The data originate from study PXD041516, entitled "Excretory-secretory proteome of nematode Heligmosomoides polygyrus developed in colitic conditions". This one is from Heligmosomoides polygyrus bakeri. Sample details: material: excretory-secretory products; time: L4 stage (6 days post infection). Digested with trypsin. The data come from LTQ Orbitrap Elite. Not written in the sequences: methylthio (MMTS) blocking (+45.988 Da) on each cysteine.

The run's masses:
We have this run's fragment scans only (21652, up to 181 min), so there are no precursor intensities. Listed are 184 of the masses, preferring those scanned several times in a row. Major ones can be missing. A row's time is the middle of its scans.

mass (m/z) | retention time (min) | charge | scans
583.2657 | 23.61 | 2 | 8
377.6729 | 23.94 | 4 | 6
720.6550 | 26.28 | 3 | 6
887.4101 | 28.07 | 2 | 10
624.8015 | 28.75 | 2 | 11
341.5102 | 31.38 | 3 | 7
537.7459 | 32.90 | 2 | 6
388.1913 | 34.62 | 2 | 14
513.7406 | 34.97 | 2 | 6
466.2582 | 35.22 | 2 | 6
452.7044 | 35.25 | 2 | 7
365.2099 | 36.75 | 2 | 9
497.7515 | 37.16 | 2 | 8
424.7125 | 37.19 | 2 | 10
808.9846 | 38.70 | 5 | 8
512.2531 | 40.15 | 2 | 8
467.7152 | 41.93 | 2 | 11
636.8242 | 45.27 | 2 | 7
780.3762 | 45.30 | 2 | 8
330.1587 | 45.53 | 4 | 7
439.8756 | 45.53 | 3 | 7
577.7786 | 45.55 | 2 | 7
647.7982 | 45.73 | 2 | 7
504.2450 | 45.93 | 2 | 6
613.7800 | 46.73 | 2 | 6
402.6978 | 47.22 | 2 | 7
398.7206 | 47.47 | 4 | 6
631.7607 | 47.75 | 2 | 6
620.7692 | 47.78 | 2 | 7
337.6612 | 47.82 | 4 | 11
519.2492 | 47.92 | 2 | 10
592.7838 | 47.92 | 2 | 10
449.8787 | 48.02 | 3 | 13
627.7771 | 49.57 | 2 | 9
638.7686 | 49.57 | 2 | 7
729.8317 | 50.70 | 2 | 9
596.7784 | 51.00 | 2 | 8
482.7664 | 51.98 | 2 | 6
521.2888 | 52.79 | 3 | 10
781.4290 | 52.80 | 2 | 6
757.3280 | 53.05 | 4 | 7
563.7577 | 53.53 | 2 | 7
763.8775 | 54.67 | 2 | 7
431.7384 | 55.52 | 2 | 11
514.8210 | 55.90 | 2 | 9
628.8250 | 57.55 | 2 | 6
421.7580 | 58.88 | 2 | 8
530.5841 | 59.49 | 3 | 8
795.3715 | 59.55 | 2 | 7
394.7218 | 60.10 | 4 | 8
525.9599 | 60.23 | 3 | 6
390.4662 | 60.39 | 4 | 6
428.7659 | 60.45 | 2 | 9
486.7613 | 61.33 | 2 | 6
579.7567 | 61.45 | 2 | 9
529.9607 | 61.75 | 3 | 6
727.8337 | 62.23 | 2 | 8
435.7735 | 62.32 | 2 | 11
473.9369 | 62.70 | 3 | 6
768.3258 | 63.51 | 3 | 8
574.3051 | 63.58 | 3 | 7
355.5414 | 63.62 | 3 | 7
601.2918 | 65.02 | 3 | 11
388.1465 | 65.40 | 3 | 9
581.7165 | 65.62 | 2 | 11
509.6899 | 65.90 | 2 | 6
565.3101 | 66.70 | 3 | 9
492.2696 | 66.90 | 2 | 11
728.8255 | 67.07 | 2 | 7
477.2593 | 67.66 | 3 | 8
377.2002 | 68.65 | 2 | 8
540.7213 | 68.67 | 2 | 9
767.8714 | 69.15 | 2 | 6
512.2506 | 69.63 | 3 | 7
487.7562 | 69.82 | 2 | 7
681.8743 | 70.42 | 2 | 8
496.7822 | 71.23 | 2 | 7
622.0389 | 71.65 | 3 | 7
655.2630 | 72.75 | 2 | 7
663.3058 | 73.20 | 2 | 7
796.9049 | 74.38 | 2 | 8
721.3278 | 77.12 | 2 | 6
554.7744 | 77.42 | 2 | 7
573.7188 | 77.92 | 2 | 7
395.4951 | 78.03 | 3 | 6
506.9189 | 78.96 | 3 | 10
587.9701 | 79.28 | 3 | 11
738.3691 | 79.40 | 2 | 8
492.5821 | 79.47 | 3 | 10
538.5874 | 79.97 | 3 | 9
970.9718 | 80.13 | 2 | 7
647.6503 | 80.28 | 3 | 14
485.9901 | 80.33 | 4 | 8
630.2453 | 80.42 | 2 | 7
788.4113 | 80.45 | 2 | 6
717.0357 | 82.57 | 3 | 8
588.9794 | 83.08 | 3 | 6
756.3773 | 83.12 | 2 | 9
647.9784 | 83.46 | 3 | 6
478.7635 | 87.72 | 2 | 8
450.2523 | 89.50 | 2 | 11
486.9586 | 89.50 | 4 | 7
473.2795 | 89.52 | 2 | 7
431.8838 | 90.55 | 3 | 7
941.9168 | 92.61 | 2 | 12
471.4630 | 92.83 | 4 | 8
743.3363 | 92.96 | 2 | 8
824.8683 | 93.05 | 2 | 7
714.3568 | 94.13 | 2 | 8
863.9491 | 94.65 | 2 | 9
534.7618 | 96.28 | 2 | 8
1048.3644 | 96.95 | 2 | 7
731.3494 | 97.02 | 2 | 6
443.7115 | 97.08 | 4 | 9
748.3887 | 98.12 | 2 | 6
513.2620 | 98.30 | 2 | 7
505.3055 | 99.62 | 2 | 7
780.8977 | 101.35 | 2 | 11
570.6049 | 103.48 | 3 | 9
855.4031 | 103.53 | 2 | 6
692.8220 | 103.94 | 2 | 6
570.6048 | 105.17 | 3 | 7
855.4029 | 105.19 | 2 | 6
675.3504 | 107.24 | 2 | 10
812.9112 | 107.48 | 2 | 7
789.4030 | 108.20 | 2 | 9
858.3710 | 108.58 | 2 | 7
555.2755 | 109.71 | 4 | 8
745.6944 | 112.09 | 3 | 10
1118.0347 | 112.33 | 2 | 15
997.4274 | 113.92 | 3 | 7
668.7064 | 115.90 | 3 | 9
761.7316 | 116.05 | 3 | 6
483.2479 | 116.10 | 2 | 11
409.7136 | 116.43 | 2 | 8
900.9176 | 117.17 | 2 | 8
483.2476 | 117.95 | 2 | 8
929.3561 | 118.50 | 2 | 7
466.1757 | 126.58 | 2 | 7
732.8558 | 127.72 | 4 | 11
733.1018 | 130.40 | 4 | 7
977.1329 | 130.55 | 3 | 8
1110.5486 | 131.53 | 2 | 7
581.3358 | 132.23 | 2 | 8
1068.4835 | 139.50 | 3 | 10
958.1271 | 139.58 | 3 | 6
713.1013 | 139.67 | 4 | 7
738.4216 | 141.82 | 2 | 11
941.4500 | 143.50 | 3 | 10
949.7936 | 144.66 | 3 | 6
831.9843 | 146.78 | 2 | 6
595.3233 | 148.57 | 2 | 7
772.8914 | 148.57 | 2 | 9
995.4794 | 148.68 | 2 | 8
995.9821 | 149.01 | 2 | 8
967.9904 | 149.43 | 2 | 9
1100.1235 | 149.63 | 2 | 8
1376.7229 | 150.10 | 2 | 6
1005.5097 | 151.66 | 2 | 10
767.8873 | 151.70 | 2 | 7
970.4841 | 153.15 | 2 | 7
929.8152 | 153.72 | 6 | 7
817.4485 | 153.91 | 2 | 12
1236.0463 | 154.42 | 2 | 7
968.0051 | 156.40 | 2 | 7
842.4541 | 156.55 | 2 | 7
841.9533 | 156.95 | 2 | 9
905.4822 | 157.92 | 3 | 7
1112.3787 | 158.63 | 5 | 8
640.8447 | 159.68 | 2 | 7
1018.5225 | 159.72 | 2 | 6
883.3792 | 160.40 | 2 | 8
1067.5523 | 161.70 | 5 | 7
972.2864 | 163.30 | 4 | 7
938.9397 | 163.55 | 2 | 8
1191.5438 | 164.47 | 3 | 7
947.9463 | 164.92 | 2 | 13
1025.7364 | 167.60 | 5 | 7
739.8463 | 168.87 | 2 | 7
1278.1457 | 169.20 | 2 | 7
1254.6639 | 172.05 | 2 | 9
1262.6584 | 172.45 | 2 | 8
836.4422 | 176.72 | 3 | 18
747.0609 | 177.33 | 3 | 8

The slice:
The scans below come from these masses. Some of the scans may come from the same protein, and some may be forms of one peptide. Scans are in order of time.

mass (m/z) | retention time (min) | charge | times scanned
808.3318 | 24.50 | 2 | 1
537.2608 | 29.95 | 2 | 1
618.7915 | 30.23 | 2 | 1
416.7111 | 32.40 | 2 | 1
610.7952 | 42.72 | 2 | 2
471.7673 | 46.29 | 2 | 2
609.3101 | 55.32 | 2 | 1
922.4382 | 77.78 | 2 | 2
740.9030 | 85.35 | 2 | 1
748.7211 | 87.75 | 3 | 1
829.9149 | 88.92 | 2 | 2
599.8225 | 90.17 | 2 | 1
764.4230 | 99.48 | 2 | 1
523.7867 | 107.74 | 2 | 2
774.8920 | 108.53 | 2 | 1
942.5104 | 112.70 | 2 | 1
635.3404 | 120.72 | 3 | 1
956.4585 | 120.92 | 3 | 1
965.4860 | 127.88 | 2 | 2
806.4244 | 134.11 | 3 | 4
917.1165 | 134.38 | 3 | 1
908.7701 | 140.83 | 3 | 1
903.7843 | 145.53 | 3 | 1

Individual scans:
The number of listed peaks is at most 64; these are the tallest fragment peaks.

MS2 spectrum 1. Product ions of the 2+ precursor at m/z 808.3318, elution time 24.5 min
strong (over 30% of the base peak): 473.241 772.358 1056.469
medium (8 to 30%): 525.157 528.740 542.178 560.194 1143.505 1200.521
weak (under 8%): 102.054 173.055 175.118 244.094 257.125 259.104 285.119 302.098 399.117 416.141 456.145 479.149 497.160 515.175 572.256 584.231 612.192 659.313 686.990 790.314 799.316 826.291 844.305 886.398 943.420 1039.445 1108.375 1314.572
Fragment annotation: 1056.469 -> y10, 772.358 -> y7, 473.241 -> y4, 542.178 -> b6-H2O, 1200.521 -> y12, 560.194 -> b6, 528.740 -> y10++, 1143.505 -> y11, 302.098 -> b3, 943.420 -> y9, 844.305 -> b9, 826.291 -> b9-H2O, 285.119 -> int. P(ox)GN, 799.316 -> precursor-H2O++, 886.398 -> y8, 416.141 -> b4, 584.231 -> int. P(ox)GNP(ox)GE, 659.313 -> y6, 1314.572 -> y13, 1039.445 -> y10-NH3, 572.256 -> y11++, 175.118 -> y1, 173.055 -> b2, 399.117 -> b4-NH3, 259.104 -> int. NGS, 244.094 -> int. EN, 102.054 -> imm E
Candidates:
1. DGENGSP(ox)GNP(ox)GEP(ox)GQR: 75%
Source protein: Col_cuticle_N domain-containing protein (HPBE_LOCUS4350, A0A183FDL6), if the peptide is right

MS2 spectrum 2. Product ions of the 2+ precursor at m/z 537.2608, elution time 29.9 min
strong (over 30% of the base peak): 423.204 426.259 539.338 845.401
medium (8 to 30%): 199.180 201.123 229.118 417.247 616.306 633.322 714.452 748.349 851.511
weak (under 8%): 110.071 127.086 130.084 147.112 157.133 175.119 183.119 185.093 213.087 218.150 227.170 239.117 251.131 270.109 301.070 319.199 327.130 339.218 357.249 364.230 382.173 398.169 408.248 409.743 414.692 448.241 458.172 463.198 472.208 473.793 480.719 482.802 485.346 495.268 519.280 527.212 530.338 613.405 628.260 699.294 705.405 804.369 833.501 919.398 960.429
Fragment annotation: 423.204 -> y8++, 845.401 -> y8, 229.118 -> b2, 201.123 -> a2, 748.349 -> y7, 633.322 -> y6, 147.112 -> y1, 480.719 -> y9++, 960.429 -> y9, 213.087 -> int. DP, 414.692 -> y8-NH3++, 185.093 -> int. DP-CO, 319.199 -> y3, 327.130 -> int. PDN, 527.212 -> int. PDNAE, 519.280 -> y5, 130.084 -> y1-NH3, 448.241 -> y4, 398.169 -> int. PDNA, 218.150 -> y2, 472.208 -> y9-NH3++, 628.260 -> int. PDNAET
Candidates:
1. IDPDNAETAK: 99%
Source protein: KASH domain-containing protein (HPBE_LOCUS4197, A0A3P8AH06)

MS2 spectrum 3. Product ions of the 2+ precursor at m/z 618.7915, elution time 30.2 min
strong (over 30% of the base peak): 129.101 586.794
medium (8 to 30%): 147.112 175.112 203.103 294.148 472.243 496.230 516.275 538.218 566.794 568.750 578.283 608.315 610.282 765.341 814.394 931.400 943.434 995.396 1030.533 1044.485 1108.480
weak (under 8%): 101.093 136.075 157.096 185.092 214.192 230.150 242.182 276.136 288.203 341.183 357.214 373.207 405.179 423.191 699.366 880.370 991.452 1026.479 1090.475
Fragment annotation: 586.794 -> precursor-CH4SO++, 129.101 -> y1-H2O, 995.396 -> y8, 610.282 -> precursor-NH3++, 1108.480 -> y9, 814.394 -> b7, 931.400 -> y8-CH4SO, 1044.485 -> y9-CH4SO, 294.148 -> y2, 943.434 -> b8, 472.243 -> b4, 147.112 -> y1, 765.341 -> y6, 538.218 -> y4, 423.191 -> y3, 242.182 -> b2, 357.214 -> b3, 1090.475 -> b9, 230.150 -> y2-CH4SO, 699.366 -> b6, 880.370 -> y7, 405.179 -> y3-H2O, 1026.479 -> b9-CH4SO, 341.183 -> b6-H2O++, 276.136 -> y2-H2O, 214.192 -> a2
Candidates:
1. KLDDQVDEM(ox)K: 99%
Source protein: KASH domain-containing protein (HPBE_LOCUS4197, A0A3P8AH06)

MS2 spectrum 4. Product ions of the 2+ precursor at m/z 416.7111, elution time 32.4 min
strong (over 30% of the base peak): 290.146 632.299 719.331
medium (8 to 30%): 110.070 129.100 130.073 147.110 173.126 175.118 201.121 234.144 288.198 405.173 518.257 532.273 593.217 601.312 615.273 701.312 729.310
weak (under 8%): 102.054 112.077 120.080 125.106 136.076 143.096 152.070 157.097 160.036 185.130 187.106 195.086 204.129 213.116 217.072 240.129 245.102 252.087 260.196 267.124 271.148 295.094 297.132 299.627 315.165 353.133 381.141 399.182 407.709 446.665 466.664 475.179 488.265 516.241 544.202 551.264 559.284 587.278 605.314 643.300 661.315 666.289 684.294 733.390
Fragment annotation: 719.331 -> y6, 632.299 -> y5, 290.146 -> y2, 173.126 -> a2, 175.118 -> y1, 201.121 -> b2, 405.173 -> y3, 518.257 -> y4, 615.273 -> y5-NH3, 315.165 -> b3, 407.709 -> precursor-H2O++
Candidates:
1. LSNLDDR: 99%
Source protein: KASH domain-containing protein (HPBE_LOCUS4197, A0A3P8AH06)

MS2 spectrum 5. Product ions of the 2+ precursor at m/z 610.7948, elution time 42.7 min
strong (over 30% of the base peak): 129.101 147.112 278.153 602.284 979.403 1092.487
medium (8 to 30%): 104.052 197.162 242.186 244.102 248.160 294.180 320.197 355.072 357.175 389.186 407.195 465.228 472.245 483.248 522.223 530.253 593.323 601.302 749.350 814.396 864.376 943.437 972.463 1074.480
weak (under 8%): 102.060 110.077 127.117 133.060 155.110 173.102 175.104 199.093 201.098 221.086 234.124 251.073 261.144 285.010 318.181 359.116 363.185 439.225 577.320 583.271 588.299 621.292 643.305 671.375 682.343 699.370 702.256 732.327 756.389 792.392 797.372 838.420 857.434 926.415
Against scan 3, the neutral mass is about 15.99 Da lighter. The peaks in common include scan 3's b2, b4, b6, b7, b8 and y1. Moved by the same mass: that scan's b9 to 1074.480, y2 to 278.153, y3 to 407.195, y4 to 522.223, y6 to 749.350.
Fragment annotation: 129.101 -> y1-H2O, 602.284 -> precursor-NH3++, 979.403 -> y8, 1092.487 -> y9, 147.112 -> y1, 278.153 -> y2, 943.437 -> b8, 814.396 -> b7, 407.195 -> y3, 522.223 -> y4, 864.376 -> y7, 749.350 -> y6, 1074.480 -> b9, 472.245 -> b4, 389.186 -> y3-H2O, 242.186 -> b2, 104.052 -> imm M, 621.292 -> y5, 699.370 -> b6, 926.415 -> b8-NH3, 732.327 -> y6-NH3, 583.271 -> b5-NH3, 797.372 -> b7-NH3, 682.343 -> b6-NH3, 671.375 -> a6
Candidates:
1. KLDDQVDEMK: 99%
Source protein: KASH domain-containing protein (HPBE_LOCUS4197, A0A3P8AH06)

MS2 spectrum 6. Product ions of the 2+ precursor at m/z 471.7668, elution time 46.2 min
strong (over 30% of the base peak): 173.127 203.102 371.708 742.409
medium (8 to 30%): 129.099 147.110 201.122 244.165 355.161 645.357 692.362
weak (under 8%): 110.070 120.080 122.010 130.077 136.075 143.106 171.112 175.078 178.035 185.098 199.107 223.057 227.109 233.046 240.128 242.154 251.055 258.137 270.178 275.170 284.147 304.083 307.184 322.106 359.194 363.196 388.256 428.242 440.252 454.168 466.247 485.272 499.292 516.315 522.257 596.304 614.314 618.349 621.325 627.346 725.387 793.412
Fragment annotation: 371.708 -> y6++, 173.127 -> a2, 742.409 -> y6, 201.122 -> b2, 355.161 -> int. PEQ, 645.357 -> y5, 147.110 -> y1, 516.315 -> y4, 596.304 -> int. PEQLQ, 363.196 -> y6-NH3++, 388.256 -> y3, 275.170 -> y2, 499.292 -> y4-NH3, 725.387 -> y6-NH3, 270.178 -> a3, 627.346 -> y5-H2O
Candidates:
1. SLPEQLQK: 95%
Source protein: KASH domain-containing protein (HPBE_LOCUS4197, A0A3P8AH06)

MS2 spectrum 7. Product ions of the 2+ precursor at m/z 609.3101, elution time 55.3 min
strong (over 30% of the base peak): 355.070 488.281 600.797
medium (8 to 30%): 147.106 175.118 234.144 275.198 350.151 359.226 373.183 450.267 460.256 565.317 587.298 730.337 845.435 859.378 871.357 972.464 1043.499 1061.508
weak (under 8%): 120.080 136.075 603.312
Fragment annotation: 600.797 -> precursor-NH3++, 488.281 -> y4, 730.337 -> b6, 175.118 -> y1, 373.183 -> b3, 845.435 -> y7, 859.378 -> b7, 1043.499 -> b9, 1061.508 -> y9, 972.464 -> b8, 603.312 -> y5
Candidates:
1. RTDLEDEIAR: 99%
Source protein: KASH domain-containing protein (HPBE_LOCUS4197, A0A3P8AH06)

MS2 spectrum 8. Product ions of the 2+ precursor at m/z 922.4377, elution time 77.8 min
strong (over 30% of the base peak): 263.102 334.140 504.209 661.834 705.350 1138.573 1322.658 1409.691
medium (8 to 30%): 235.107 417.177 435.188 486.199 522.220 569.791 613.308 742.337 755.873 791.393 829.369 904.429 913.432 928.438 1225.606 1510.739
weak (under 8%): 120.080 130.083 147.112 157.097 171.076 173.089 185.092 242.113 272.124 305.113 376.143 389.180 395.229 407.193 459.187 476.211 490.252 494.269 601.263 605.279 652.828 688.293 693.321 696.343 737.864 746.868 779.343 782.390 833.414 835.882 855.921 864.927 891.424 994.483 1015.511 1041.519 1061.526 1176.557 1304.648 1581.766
Fragment annotation: 1322.658 -> y12, 263.102 -> b2, 661.834 -> y12++, 334.140 -> b3, 504.209 -> b5-H2O, 1138.573 -> y10, 705.350 -> y13++, 1409.691 -> y13, 829.369 -> y7, 235.107 -> a2, 569.791 -> y10++, 417.177 -> b4-H2O, 435.188 -> b4, 913.432 -> precursor-H2O++, 755.873 -> y14++, 791.393 -> y15++, 928.438 -> y8, 1225.606 -> y11, 1510.739 -> y14, 742.337 -> y6, 522.220 -> b5, 613.308 -> y11++, 864.927 -> y16++, 185.092 -> int. SP, 147.112 -> y1, 1304.648 -> y12-H2O, 605.279 -> y5, 490.252 -> y4, 652.828 -> y12-H2O++, 696.343 -> y13-H2O++, 1581.766 -> y15, 782.390 -> y15-H2O++, 395.229 -> int. PSPI, 407.193 -> a4, 746.868 -> y14-H2O++, 1041.519 -> y9, 688.293 -> b7-H2O, 272.124 -> int. SPS, 120.080 -> imm F, 1015.511 -> b10, 601.263 -> b6-H2O, 855.921 -> y16-H2O++, 157.097 -> int. SP-CO
Candidates:
1. DFATSPSPIVSHDDLDK: 99%
Source protein: KASH domain-containing protein (HPBE_LOCUS4197, A0A3P8AH06)

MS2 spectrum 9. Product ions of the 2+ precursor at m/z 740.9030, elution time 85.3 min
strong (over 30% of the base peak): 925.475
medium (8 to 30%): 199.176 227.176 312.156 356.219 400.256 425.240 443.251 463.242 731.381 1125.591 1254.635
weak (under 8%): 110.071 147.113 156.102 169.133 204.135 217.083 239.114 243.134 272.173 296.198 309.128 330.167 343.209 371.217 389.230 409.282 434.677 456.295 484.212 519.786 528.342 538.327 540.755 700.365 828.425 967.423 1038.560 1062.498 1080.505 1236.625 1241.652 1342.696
Fragment annotation: 925.475 -> y8, 425.240 -> b4-H2O, 227.176 -> b2, 443.251 -> b4, 463.242 -> y8++, 1254.635 -> y11, 1125.591 -> y10, 312.156 -> int. IES-H2O, 356.219 -> b3, 538.327 -> b5-H2O, 330.167 -> int. IES, 1038.560 -> y9, 456.295 -> y4, 272.173 -> y2, 243.134 -> int. IE, 343.209 -> y3, 828.425 -> y7, 700.365 -> y6, 217.083 -> int. ES, 1236.625 -> y11-H2O, 519.786 -> y9++
Candidates:
1. IIESIPQEDLAPR: 99%
Source protein: KASH domain-containing protein (HPBE_LOCUS4197, A0A3P8AH06)

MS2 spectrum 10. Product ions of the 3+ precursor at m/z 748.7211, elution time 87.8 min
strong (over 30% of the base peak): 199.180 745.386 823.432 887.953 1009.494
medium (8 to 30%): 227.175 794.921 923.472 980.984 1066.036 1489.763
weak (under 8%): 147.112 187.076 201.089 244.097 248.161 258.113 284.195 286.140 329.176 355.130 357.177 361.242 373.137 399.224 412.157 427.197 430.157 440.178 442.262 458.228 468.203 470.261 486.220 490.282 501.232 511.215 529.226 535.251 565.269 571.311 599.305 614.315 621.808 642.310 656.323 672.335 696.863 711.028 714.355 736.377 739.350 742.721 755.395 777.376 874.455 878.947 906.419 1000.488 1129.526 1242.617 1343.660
Fragment annotation: 1009.494 -> y19++, 745.386 -> y13++, 199.180 -> a2, 823.432 -> y15++, 887.953 -> y16++, 227.175 -> b2, 980.984 -> y18++, 1489.763 -> y13, 1066.036 -> y20++, 794.921 -> y14++, 357.177 -> int. LGDA, 248.161 -> y2, 1000.488 -> y19-H2O++, 399.224 -> b4, 286.140 -> int. LGD, 284.195 -> b3, 711.028 -> y20+++, 373.137 -> int. GDAE, 878.947 -> y16-H2O++, 442.262 -> a5, 147.112 -> y1, 742.721 -> precursor-H2O+++, 736.377 -> y13-H2O++, 361.242 -> y3, 470.261 -> b5, 490.282 -> y4, 201.089 -> int. AE, 599.305 -> b6, 874.455 -> y8, 755.395 -> b8, 696.863 -> y12++, 571.311 -> a6, 656.323 -> b7
Candidates:
1. LLGDAEGVPAQYRPSAEELTK: 98%
Source protein: KASH domain-containing protein (HPBE_LOCUS4197, A0A3P8AH06)

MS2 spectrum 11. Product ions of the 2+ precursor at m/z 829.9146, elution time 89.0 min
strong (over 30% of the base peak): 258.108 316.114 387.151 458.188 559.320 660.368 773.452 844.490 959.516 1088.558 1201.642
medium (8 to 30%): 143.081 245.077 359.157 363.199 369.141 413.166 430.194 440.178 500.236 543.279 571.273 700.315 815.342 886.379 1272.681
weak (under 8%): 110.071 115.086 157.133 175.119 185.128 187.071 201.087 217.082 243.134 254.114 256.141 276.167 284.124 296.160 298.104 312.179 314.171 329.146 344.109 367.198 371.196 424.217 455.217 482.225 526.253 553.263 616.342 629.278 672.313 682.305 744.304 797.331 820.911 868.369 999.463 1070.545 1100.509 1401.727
Fragment annotation: 1088.558 -> y10, 559.320 -> y5, 660.368 -> y6, 959.516 -> y9, 1201.642 -> y11, 458.188 -> b5, 316.114 -> int. ADE, 773.452 -> y7, 387.151 -> b4, 844.490 -> y8, 258.108 -> b3, 571.273 -> b6, 1272.681 -> y12, 245.077 -> int. DE, 886.379 -> b9, 363.199 -> y3, 430.194 -> a5, 815.342 -> b8, 440.178 -> b5-H2O, 369.141 -> b4-H2O, 700.315 -> b7, 543.279 -> a6, 359.157 -> a4, 143.081 -> b2, 314.171 -> int. EAL, 1070.545 -> y10-H2O, 553.263 -> b6-H2O, 201.087 -> int. EA, 175.119 -> y1, 868.369 -> b9-H2O, 276.167 -> y2, 999.463 -> b10, 797.331 -> b8-H2O, 185.128 -> int. AL, 1100.509 -> b11, 115.086 -> a2, 298.104 -> int. ADE-H2O, 682.305 -> b7-H2O, 243.134 -> int. LE, 187.071 -> int. AD, 296.160 -> int. EAL-H2O, 1401.727 -> y13, 820.911 -> precursor-H2O++, 217.082 -> int. DE-CO, 157.133 -> int. AL-CO
Candidates:
1. AADEALEDAITPVSTR: 99%
Source protein: KASH domain-containing protein (HPBE_LOCUS4197, A0A3P8AH06)

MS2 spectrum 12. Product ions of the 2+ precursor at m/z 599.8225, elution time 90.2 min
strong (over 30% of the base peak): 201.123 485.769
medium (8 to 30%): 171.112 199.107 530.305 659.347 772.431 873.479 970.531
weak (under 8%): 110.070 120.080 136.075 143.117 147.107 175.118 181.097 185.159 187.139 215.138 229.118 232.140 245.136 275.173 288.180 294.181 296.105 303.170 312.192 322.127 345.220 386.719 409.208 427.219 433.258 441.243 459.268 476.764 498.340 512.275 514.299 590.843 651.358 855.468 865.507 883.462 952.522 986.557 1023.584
Fragment annotation: 485.769 -> y9++, 201.123 -> a2, 970.531 -> y9, 772.431 -> y7, 873.479 -> y8, 659.347 -> y6, 199.107 -> int. PT, 530.305 -> y5, 171.112 -> int. LG, 175.118 -> y1, 476.764 -> y9-H2O++, 294.181 -> int. IPT-H2O, 181.097 -> int. PT-H2O, 229.118 -> b2, 459.268 -> y4, 312.192 -> int. IPT, 232.140 -> y2, 952.522 -> y9-H2O, 855.468 -> y8-H2O, 345.220 -> y3, 215.138 -> int. TL, 409.208 -> b4-H2O, 143.117 -> int. LG-CO, 427.219 -> b4, 386.719 -> y7++, 512.275 -> int. PTLEA
Candidates:
1. DIPTLEANLGR: 99%
Source protein: KASH domain-containing protein (HPBE_LOCUS4197, A0A3P8AH06)

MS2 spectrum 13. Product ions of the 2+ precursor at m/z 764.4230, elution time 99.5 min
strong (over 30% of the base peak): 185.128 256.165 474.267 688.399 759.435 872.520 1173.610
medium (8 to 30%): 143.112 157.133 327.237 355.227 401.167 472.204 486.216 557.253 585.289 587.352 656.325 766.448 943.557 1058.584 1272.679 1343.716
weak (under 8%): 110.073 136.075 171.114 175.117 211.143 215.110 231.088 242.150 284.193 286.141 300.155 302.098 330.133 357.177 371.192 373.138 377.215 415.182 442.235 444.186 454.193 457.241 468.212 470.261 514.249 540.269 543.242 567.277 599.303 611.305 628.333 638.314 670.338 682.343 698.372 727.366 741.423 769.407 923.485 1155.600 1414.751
Fragment annotation: 759.435 -> y7, 256.165 -> b3, 1173.610 -> y11, 474.267 -> y4, 185.128 -> b2, 872.520 -> y8, 688.399 -> y6, 1058.584 -> y10, 943.557 -> y9, 587.352 -> y5, 1272.679 -> y12, 656.325 -> b7, 157.133 -> a2, 585.289 -> b6, 1343.716 -> y13, 401.167 -> int. AVDD, 286.141 -> int. AVD, 470.261 -> b5, 415.182 -> int. DDAI, 567.277 -> b6-H2O, 371.192 -> int. DAIA, 171.114 -> int. AV, 302.098 -> int. DDA, 769.407 -> b8, 175.117 -> y1, 638.314 -> b7-H2O, 741.423 -> y7-H2O, 211.143 -> int. LP, 357.177 -> int. AAVD, 628.333 -> y12-NH3++, 457.241 -> y4-NH3, 300.155 -> int. DAI, 242.150 -> int. AAV, 923.485 -> b10-H2O, 1155.600 -> y11-H2O, 1414.751 -> y14, 377.215 -> y3
Candidates:
1. LAAVDDAIATLPTTR: 99%
Source protein: KASH domain-containing protein (HPBE_LOCUS4197, A0A3P8AH06)

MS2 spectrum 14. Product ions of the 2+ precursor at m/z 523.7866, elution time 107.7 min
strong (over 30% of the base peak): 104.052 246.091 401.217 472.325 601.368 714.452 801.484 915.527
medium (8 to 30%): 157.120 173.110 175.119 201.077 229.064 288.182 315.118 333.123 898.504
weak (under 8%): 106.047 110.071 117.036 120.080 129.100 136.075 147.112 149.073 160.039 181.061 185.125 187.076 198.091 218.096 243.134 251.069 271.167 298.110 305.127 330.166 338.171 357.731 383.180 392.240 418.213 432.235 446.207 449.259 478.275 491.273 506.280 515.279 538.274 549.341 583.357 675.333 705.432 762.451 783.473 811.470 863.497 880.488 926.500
Fragment annotation: 801.484 -> y7, 601.368 -> y5, 915.527 -> y8, 104.052 -> imm M, 246.091 -> b2, 472.325 -> y4, 714.452 -> y6, 333.123 -> b3, 229.064 -> b2-NH3, 175.119 -> y1, 898.504 -> y8-NH3, 218.096 -> a2, 449.259 -> y8-H2O++, 583.357 -> y5-H2O, 783.473 -> y7-H2O, 515.279 -> precursor-NH3++, 392.240 -> y7-H2O++, 305.127 -> a3, 330.166 -> int. SLE, 418.213 -> a4, 357.731 -> y6++, 243.134 -> int. LE, 446.207 -> b4
Candidates:
1. MNSLEALLR: 99%
Source protein: KASH domain-containing protein (HPBE_LOCUS4197, A0A3P8AH06)

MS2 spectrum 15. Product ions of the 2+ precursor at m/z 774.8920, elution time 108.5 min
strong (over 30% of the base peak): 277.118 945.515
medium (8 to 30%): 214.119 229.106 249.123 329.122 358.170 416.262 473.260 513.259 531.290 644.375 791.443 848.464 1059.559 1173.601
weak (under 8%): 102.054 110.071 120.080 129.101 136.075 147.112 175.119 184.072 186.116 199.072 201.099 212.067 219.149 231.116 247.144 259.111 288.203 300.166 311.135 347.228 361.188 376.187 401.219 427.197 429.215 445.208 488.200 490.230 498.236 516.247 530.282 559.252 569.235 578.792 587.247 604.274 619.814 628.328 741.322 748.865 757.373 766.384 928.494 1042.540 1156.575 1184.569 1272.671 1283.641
Fragment annotation: 945.515 -> y8, 277.118 -> b2, 249.123 -> a2, 1173.601 -> y10, 473.260 -> y8++, 1059.559 -> y9, 848.464 -> y7, 644.375 -> y5, 531.290 -> y4, 214.119 -> int. VN, 416.262 -> y3, 791.443 -> y6, 376.187 -> b3, 259.111 -> b2-H2O, 175.119 -> y1, 604.274 -> b5, 1272.671 -> y11, 587.247 -> b5-NH3, 490.230 -> b4, 120.080 -> imm F, 766.384 -> precursor-NH3++, 288.203 -> y2, 530.282 -> y9++, 361.188 -> int. FVN, 1156.575 -> y10-NH3, 219.149 -> int. FV-CO, 578.792 -> y10-NH3++, 928.494 -> y8-NH3, 247.144 -> int. FV, 741.322 -> b7-NH3, 628.328 -> y11-NH3++, 1042.540 -> y9-NH3, 102.054 -> a1
Candidates:
1. EFVNNPGFLDQIR: 99%
Source protein: Alpha-1,4 glucan phosphorylase (HPBE_LOCUS17290, A0A3P8EHV5)

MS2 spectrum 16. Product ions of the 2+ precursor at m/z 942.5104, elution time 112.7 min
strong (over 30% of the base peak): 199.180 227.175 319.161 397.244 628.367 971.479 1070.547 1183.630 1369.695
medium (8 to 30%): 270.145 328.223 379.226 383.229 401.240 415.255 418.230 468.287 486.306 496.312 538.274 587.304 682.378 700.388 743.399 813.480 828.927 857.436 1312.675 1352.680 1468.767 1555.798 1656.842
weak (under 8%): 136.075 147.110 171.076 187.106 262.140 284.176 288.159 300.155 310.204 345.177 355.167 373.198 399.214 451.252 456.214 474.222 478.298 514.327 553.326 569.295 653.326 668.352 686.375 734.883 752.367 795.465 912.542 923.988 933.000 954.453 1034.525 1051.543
Fragment annotation: 1369.695 -> y13, 628.367 -> y6, 971.479 -> y9, 1070.547 -> y10, 319.161 -> y3, 227.175 -> b2, 1183.630 -> y11, 199.180 -> a2, 397.244 -> b4-H2O, 418.230 -> y4, 496.312 -> b5-H2O, 328.223 -> b3, 1312.675 -> y12, 857.436 -> y8, 700.388 -> b7, 1468.767 -> y14, 743.399 -> y7, 415.255 -> b4, 1656.842 -> y16, 682.378 -> b7-H2O, 1555.798 -> y15, 401.240 -> int. ITSV, 828.927 -> y16++, 514.327 -> b5, 933.000 -> precursor-H2O++, 795.465 -> b8-H2O, 300.155 -> int. GEL, 954.453 -> y9-NH3, 262.140 -> y2, 912.542 -> b9, 734.883 -> y14++, 345.177 -> int. TSVG, 187.106 -> int. SV
Candidates:
1. LITSVGELVNNDPIVGDK picked at isotope +1: 99%
Source protein: Alpha-1,4 glucan phosphorylase (HPBE_LOCUS17290, A0A3P8EHV5)

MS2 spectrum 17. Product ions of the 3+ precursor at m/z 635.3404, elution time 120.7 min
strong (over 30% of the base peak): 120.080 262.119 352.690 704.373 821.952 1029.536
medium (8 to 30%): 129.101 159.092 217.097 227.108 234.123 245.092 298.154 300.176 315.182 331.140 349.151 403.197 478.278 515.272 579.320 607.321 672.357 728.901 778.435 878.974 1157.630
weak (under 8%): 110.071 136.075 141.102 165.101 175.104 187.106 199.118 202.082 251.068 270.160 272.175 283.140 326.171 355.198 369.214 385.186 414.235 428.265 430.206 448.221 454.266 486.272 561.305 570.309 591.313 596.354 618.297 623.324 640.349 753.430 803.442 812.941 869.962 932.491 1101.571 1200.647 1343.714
Fragment annotation: 1029.536 -> y9, 704.373 -> y6, 120.080 -> imm F, 352.690 -> y6++, 262.119 -> b2, 821.952 -> y14++, 579.320 -> y10++, 315.182 -> int. WK, 159.092 -> imm W, 728.901 -> y12++, 331.140 -> b3-H2O, 478.278 -> y4, 878.974 -> y15++, 245.092 -> b2-NH3, 349.151 -> b3, 607.321 -> y5, 778.435 -> y13++, 515.272 -> y9++, 1157.630 -> y10, 672.357 -> y11++, 234.123 -> a2, 803.442 -> y7, 326.171 -> int. PEV, 454.266 -> int. KPEV, 430.206 -> b4-H2O, 486.272 -> int. SVLW, 869.962 -> y15-H2O++, 932.491 -> y8, 414.235 -> int. NSVL, 428.265 -> int. LWK, 1101.571 -> b9, 1200.647 -> b10, 202.082 -> int. NS, 1343.714 -> y11, 570.309 -> y10-H2O++, 448.221 -> b4, 640.349 -> b11-H2O++, 812.941 -> y14-H2O++, 355.198 -> int. KPE, 561.305 -> b5
Candidates:
1. FNSVLWKPEVPEGVFR: 99%
Source protein: ASMase_C domain-containing protein (HPBE_LOCUS25117, A0A183GQZ8)

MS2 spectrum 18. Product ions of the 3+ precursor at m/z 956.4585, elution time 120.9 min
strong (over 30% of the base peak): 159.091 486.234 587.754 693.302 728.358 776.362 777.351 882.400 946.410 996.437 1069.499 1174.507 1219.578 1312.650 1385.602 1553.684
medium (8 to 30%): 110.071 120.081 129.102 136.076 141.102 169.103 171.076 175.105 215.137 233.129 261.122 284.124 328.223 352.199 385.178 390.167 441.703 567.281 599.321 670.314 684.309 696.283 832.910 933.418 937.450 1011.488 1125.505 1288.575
Fragment annotation: 693.302 -> y12++, 1385.602 -> y12, 882.400 -> y8, 777.351 -> y14++, 1553.684 -> y14, 486.234 -> b4, 159.091 -> imm W, 996.437 -> y9, 1069.499 -> y20++, 728.358 -> b6, 1312.650 -> b12, 670.314 -> y6, 1125.505 -> y21-NH3++, 233.129 -> int. PY-CO, 599.321 -> b5, 390.167 -> int. PYE, 261.122 -> int. PY, 385.178 -> y3, 441.703 -> y8++, 215.137 -> a2, 684.309 -> y12-H2O++, 1011.488 -> b9, 110.071 -> imm H, 284.124 -> int. EPG, 136.076 -> imm Y
Candidates:
1. EIWGIEPGETSLPAPYENPDGVEHTQ picked at isotope +2: 90%
Source protein: Alpha-1,4 glucan phosphorylase (HPBE_LOCUS17290, A0A3P8EHV5)

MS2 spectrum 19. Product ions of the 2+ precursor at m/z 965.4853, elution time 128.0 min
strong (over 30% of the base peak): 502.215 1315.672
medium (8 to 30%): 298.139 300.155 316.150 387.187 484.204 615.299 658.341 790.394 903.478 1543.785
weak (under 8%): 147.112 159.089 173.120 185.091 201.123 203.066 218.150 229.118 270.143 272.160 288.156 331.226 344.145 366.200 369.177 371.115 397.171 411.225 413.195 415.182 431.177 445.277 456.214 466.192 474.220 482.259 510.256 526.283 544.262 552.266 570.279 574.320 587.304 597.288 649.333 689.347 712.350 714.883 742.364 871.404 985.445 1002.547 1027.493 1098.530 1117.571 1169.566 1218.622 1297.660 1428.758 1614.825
Fragment annotation: 1315.672 -> y12, 502.215 -> b5, 298.139 -> b3-H2O, 316.150 -> b3, 658.341 -> y12++, 387.187 -> b4, 615.299 -> b6, 300.155 -> int. LAD, 484.204 -> b5-H2O, 903.478 -> y8, 790.394 -> y7, 1543.785 -> y14, 1428.758 -> y13, 587.304 -> a6, 597.288 -> b6-H2O, 714.883 -> y13++, 1218.622 -> y11, 1297.660 -> y12-H2O, 1002.547 -> y9, 203.066 -> b2, 218.150 -> y2, 1117.571 -> y10, 574.320 -> y5, 369.177 -> b4-H2O, 689.347 -> y6, 201.123 -> y2-NH3, 1614.825 -> y15, 445.277 -> y4, 288.156 -> a3, 526.283 -> int. PTDVL, 272.160 -> int. SLA, 229.118 -> int. DL, 147.112 -> y1, 1027.493 -> b10, 649.333 -> y12-H2O++, 474.220 -> a5, 712.350 -> b7
Candidates:
1. DSLADLPTDVLTDENIAK: 99%
Source protein: KASH domain-containing protein (HPBE_LOCUS4197, A0A3P8AH06)

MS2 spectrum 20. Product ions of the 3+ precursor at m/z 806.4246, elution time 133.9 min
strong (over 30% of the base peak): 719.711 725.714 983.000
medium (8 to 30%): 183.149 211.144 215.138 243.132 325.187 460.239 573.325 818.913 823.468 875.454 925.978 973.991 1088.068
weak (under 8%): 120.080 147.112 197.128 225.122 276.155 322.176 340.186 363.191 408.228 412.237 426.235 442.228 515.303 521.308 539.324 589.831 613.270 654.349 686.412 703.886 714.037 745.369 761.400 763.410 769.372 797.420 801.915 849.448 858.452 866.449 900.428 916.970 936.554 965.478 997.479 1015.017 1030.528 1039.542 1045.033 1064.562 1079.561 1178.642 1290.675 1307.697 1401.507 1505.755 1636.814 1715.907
Fragment annotation: 725.714 -> y19+++, 983.000 -> y17++, 183.149 -> int. LP-CO, 460.239 -> y4, 215.138 -> a2, 818.913 -> y14++, 1088.068 -> y19++, 211.144 -> int. LP, 875.454 -> y15++, 925.978 -> y16++, 325.187 -> int. PIN, 573.325 -> y5, 823.468 -> y7, 973.991 -> y17-H2O++, 243.132 -> b2, 1039.542 -> y18++, 761.400 -> y13++, 426.235 -> int. PINT, 654.349 -> y11++, 686.412 -> y6, 763.410 -> y20+++, 340.186 -> b3, 703.886 -> y12++, 1079.561 -> y19-NH3++, 322.176 -> b3-H2O, 412.237 -> y7++, 1307.697 -> y11, 147.112 -> y1, 1178.642 -> y10, 936.554 -> y8, 589.831 -> y10++, 866.449 -> y15-H2O++, 916.970 -> y16-H2O++, 225.122 -> b2-H2O, 1636.814 -> y14, 1030.528 -> y18-H2O++, 363.191 -> y3, 442.228 -> y4-H2O, 1290.675 -> y11-NH3, 276.155 -> y2
Candidates:
1. ELPINTLDDVENQIHILPSEK: 99%
Source protein: KASH domain-containing protein (HPBE_LOCUS4197, A0A3P8AH06)

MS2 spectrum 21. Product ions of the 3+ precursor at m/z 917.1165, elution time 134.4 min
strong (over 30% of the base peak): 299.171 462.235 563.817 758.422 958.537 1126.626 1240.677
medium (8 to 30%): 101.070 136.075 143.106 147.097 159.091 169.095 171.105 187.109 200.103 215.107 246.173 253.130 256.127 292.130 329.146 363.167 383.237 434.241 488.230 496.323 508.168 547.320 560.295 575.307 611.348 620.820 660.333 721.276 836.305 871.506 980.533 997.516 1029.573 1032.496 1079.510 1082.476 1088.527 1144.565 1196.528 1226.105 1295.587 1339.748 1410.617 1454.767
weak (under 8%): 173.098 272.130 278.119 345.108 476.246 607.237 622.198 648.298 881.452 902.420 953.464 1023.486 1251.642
Fragment annotation: 1126.626 -> y10, 563.817 -> y10++, 299.171 -> b3, 958.537 -> y8, 1240.677 -> y11, 462.235 -> b4, 758.422 -> y6, 383.237 -> y3, 101.070 -> imm Q, 1454.767 -> y13, 1196.528 -> b10, 1029.573 -> y9, 496.323 -> y4, 329.146 -> int. NVD, 871.506 -> y7, 1410.617 -> b12, 611.348 -> y5, 1082.476 -> b9, 136.075 -> imm Y, 434.241 -> a4, 200.103 -> int. AQ, 1226.105 -> y21++, 363.167 -> int. AQY, 1295.587 -> b11, 1339.748 -> y12, 1079.510 -> y19-NH3++, 292.130 -> int. QY, 508.168 -> int. NDDY, 1144.565 -> y20++
Candidates:
1. VAQYINDDYNVDVNPASIFDIHVK: 99%
Source protein: Alpha-1,4 glucan phosphorylase (HPBE_LOCUS17290, A0A3P8EHV5)

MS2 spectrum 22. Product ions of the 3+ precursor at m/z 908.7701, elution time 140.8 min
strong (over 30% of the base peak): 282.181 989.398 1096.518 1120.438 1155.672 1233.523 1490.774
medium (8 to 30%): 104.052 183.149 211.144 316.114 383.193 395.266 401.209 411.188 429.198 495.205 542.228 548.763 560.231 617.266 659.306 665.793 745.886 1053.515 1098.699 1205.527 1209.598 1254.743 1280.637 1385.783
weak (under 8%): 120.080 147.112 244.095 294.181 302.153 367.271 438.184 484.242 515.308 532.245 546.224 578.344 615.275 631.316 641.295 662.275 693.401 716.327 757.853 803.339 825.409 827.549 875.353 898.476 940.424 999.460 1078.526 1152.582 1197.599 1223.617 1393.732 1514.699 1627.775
Fragment annotation: 1096.518 -> y10, 1233.523 -> b10, 1120.438 -> b9, 1490.774 -> y14, 282.181 -> int. PIA, 989.398 -> b8, 548.763 -> y10++, 1280.637 -> y12, 745.886 -> y14++, 1209.598 -> y11, 617.266 -> b10++, 211.144 -> int. LP, 183.149 -> int. LP-CO, 495.205 -> b8++, 395.266 -> int. LPIA, 1205.527 -> a10, 104.052 -> imm M, 665.793 -> b11++, 875.353 -> b7, 120.080 -> imm F, 1514.699 -> b13, 999.460 -> y9, 615.275 -> b5, 1627.775 -> b14, 438.184 -> b7++, 825.409 -> y7, 757.853 -> b13++, 294.181 -> y2, 1393.732 -> y13, 147.112 -> y1, 244.095 -> int. EN
Candidates:
1. RDVEDMENMLPIALPSSSELSDFK picked at isotope +1: 99%
Source protein: KASH domain-containing protein (HPBE_LOCUS4197, A0A3P8AH06)

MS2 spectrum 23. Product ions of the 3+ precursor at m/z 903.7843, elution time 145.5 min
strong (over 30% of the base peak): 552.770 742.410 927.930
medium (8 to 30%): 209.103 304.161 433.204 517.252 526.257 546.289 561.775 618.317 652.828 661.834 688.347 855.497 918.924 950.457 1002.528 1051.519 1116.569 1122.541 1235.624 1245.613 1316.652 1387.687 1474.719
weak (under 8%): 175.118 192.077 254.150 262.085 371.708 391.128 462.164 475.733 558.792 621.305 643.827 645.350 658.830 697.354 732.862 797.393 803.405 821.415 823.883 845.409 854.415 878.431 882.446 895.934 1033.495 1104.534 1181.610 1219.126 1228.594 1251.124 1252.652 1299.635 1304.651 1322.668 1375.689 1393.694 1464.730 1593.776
Fragment annotation: 742.410 -> y6, 552.770 -> b11-H2O++, 927.930 -> b18++, 209.103 -> b2, 517.252 -> b10-H2O++, 855.497 -> y7, 1116.569 -> y9, 1245.613 -> y10, 652.828 -> b13-H2O++, 1122.541 -> b11, 1316.652 -> y11, 561.775 -> b11++, 1235.624 -> b12, 526.257 -> b10++, 433.204 -> y3, 546.289 -> y4, 950.457 -> b9, 688.347 -> b14-H2O++, 304.161 -> y2, 618.317 -> b12++, 1002.528 -> y8, 1474.719 -> y13, 661.834 -> b13++, 918.924 -> b18-H2O++, 1387.687 -> y12, 1104.534 -> b11-H2O, 821.415 -> b8, 1322.668 -> b13, 854.415 -> b17++, 1375.689 -> b14-H2O, 371.708 -> y6++, 262.085 -> int. NM(ox), 1033.495 -> b10-H2O, 1464.730 -> b15, 175.118 -> y1, 475.733 -> b9++, 797.393 -> b16++, 1393.694 -> b14, 621.305 -> b6, 882.446 -> precursor-CH4SO+++, 1228.594 -> y10-NH3, 1593.776 -> b16, 1252.652 -> y11-CH4SO, 1181.610 -> y10-CH4SO, 558.792 -> y9++, 1304.651 -> b13-H2O, 462.164 -> int. AENM(ox), 658.830 -> y11++, 1299.635 -> y11-NH3, 803.405 -> b8-H2O, 391.128 -> int. ENM(ox), 697.354 -> b14++, 1251.124 -> y23++, 845.409 -> b17-H2O++, 645.350 -> y5, 1219.126 -> y23-CH4SO++
Candidates:
1. AHPSVESLETALSAAENM(ox)IPVLEER: 99%
Source protein: KASH domain-containing protein (HPBE_LOCUS4197, A0A3P8AH06)

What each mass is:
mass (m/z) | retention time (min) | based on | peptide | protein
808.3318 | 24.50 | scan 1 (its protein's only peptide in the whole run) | DGENGSP(ox)GNP(ox)GEP(ox)GQR (uncertain) | Col_cuticle_N domain-containing protein (A0A183FDL6), if the peptide is right (rests on one peptide)
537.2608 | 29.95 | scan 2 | IDPDNAETAK | KASH domain-containing protein (A0A3P8AH06)
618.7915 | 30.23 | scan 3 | KLDDQVDEM(ox)K | KASH domain-containing protein (A0A3P8AH06)
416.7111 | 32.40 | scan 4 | LSNLDDR | KASH domain-containing protein (A0A3P8AH06)
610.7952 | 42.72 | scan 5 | KLDDQVDEMK | KASH domain-containing protein (A0A3P8AH06)
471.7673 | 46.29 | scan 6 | SLPEQLQK | KASH domain-containing protein (A0A3P8AH06)
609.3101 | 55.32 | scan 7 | RTDLEDEIAR | KASH domain-containing protein (A0A3P8AH06)
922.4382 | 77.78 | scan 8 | DFATSPSPIVSHDDLDK | KASH domain-containing protein (A0A3P8AH06)
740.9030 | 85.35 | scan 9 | IIESIPQEDLAPR | KASH domain-containing protein (A0A3P8AH06)
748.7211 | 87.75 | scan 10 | LLGDAEGVPAQYRPSAEELTK | KASH domain-containing protein (A0A3P8AH06)
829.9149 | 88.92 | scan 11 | AADEALEDAITPVSTR | KASH domain-containing protein (A0A3P8AH06)
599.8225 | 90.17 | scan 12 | DIPTLEANLGR | KASH domain-containing protein (A0A3P8AH06)
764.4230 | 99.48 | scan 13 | LAAVDDAIATLPTTR | KASH domain-containing protein (A0A3P8AH06)
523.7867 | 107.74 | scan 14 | MNSLEALLR | KASH domain-containing protein (A0A3P8AH06)
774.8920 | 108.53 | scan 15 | EFVNNPGFLDQIR | Alpha-1,4 glucan phosphorylase (A0A3P8EHV5)
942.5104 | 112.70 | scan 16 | LITSVGELVNNDPIVGDK picked at isotope +1 | Alpha-1,4 glucan phosphorylase (A0A3P8EHV5)
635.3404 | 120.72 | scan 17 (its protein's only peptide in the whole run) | FNSVLWKPEVPEGVFR | ASMase_C domain-containing protein (A0A183GQZ8) (rests on one peptide)
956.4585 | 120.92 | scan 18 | EIWGIEPGETSLPAPYENPDGVEHTQ picked at isotope +2 | Alpha-1,4 glucan phosphorylase (A0A3P8EHV5)
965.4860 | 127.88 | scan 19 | DSLADLPTDVLTDENIAK | KASH domain-containing protein (A0A3P8AH06)
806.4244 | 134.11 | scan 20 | ELPINTLDDVENQIHILPSEK | KASH domain-containing protein (A0A3P8AH06)
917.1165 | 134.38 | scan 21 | VAQYINDDYNVDVNPASIFDIHVK | Alpha-1,4 glucan phosphorylase (A0A3P8EHV5)
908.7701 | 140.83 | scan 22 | RDVEDMENMLPIALPSSSELSDFK picked at isotope +1 | KASH domain-containing protein (A0A3P8AH06)
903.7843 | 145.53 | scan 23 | AHPSVESLETALSAAENM(ox)IPVLEER | KASH domain-containing protein (A0A3P8AH06)

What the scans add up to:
- Scans 2, 3, 4, 5, 6, 7, 8, 9, 10, 11, 12, 13, 14, 19, 20, 22 and 23: 16 peptides of KASH domain-containing protein (HPBE_LOCUS4197, A0A3P8AH06). These scans cover residues 31-54, 92-101, 146-158, 220-229, 231-246, 257-277, 292-316, 493-508, 540-560, 589-614, 620-637, 858-867 and 889-913 of its 1528 residues.
- Scans 15, 16, 18 and 21: 4 peptides of Alpha-1,4 glucan phosphorylase (HPBE_LOCUS17290, A0A3P8EHV5). These scans cover residues 528-540, 570-593, 647-664 and 848-873 of its 873 residues.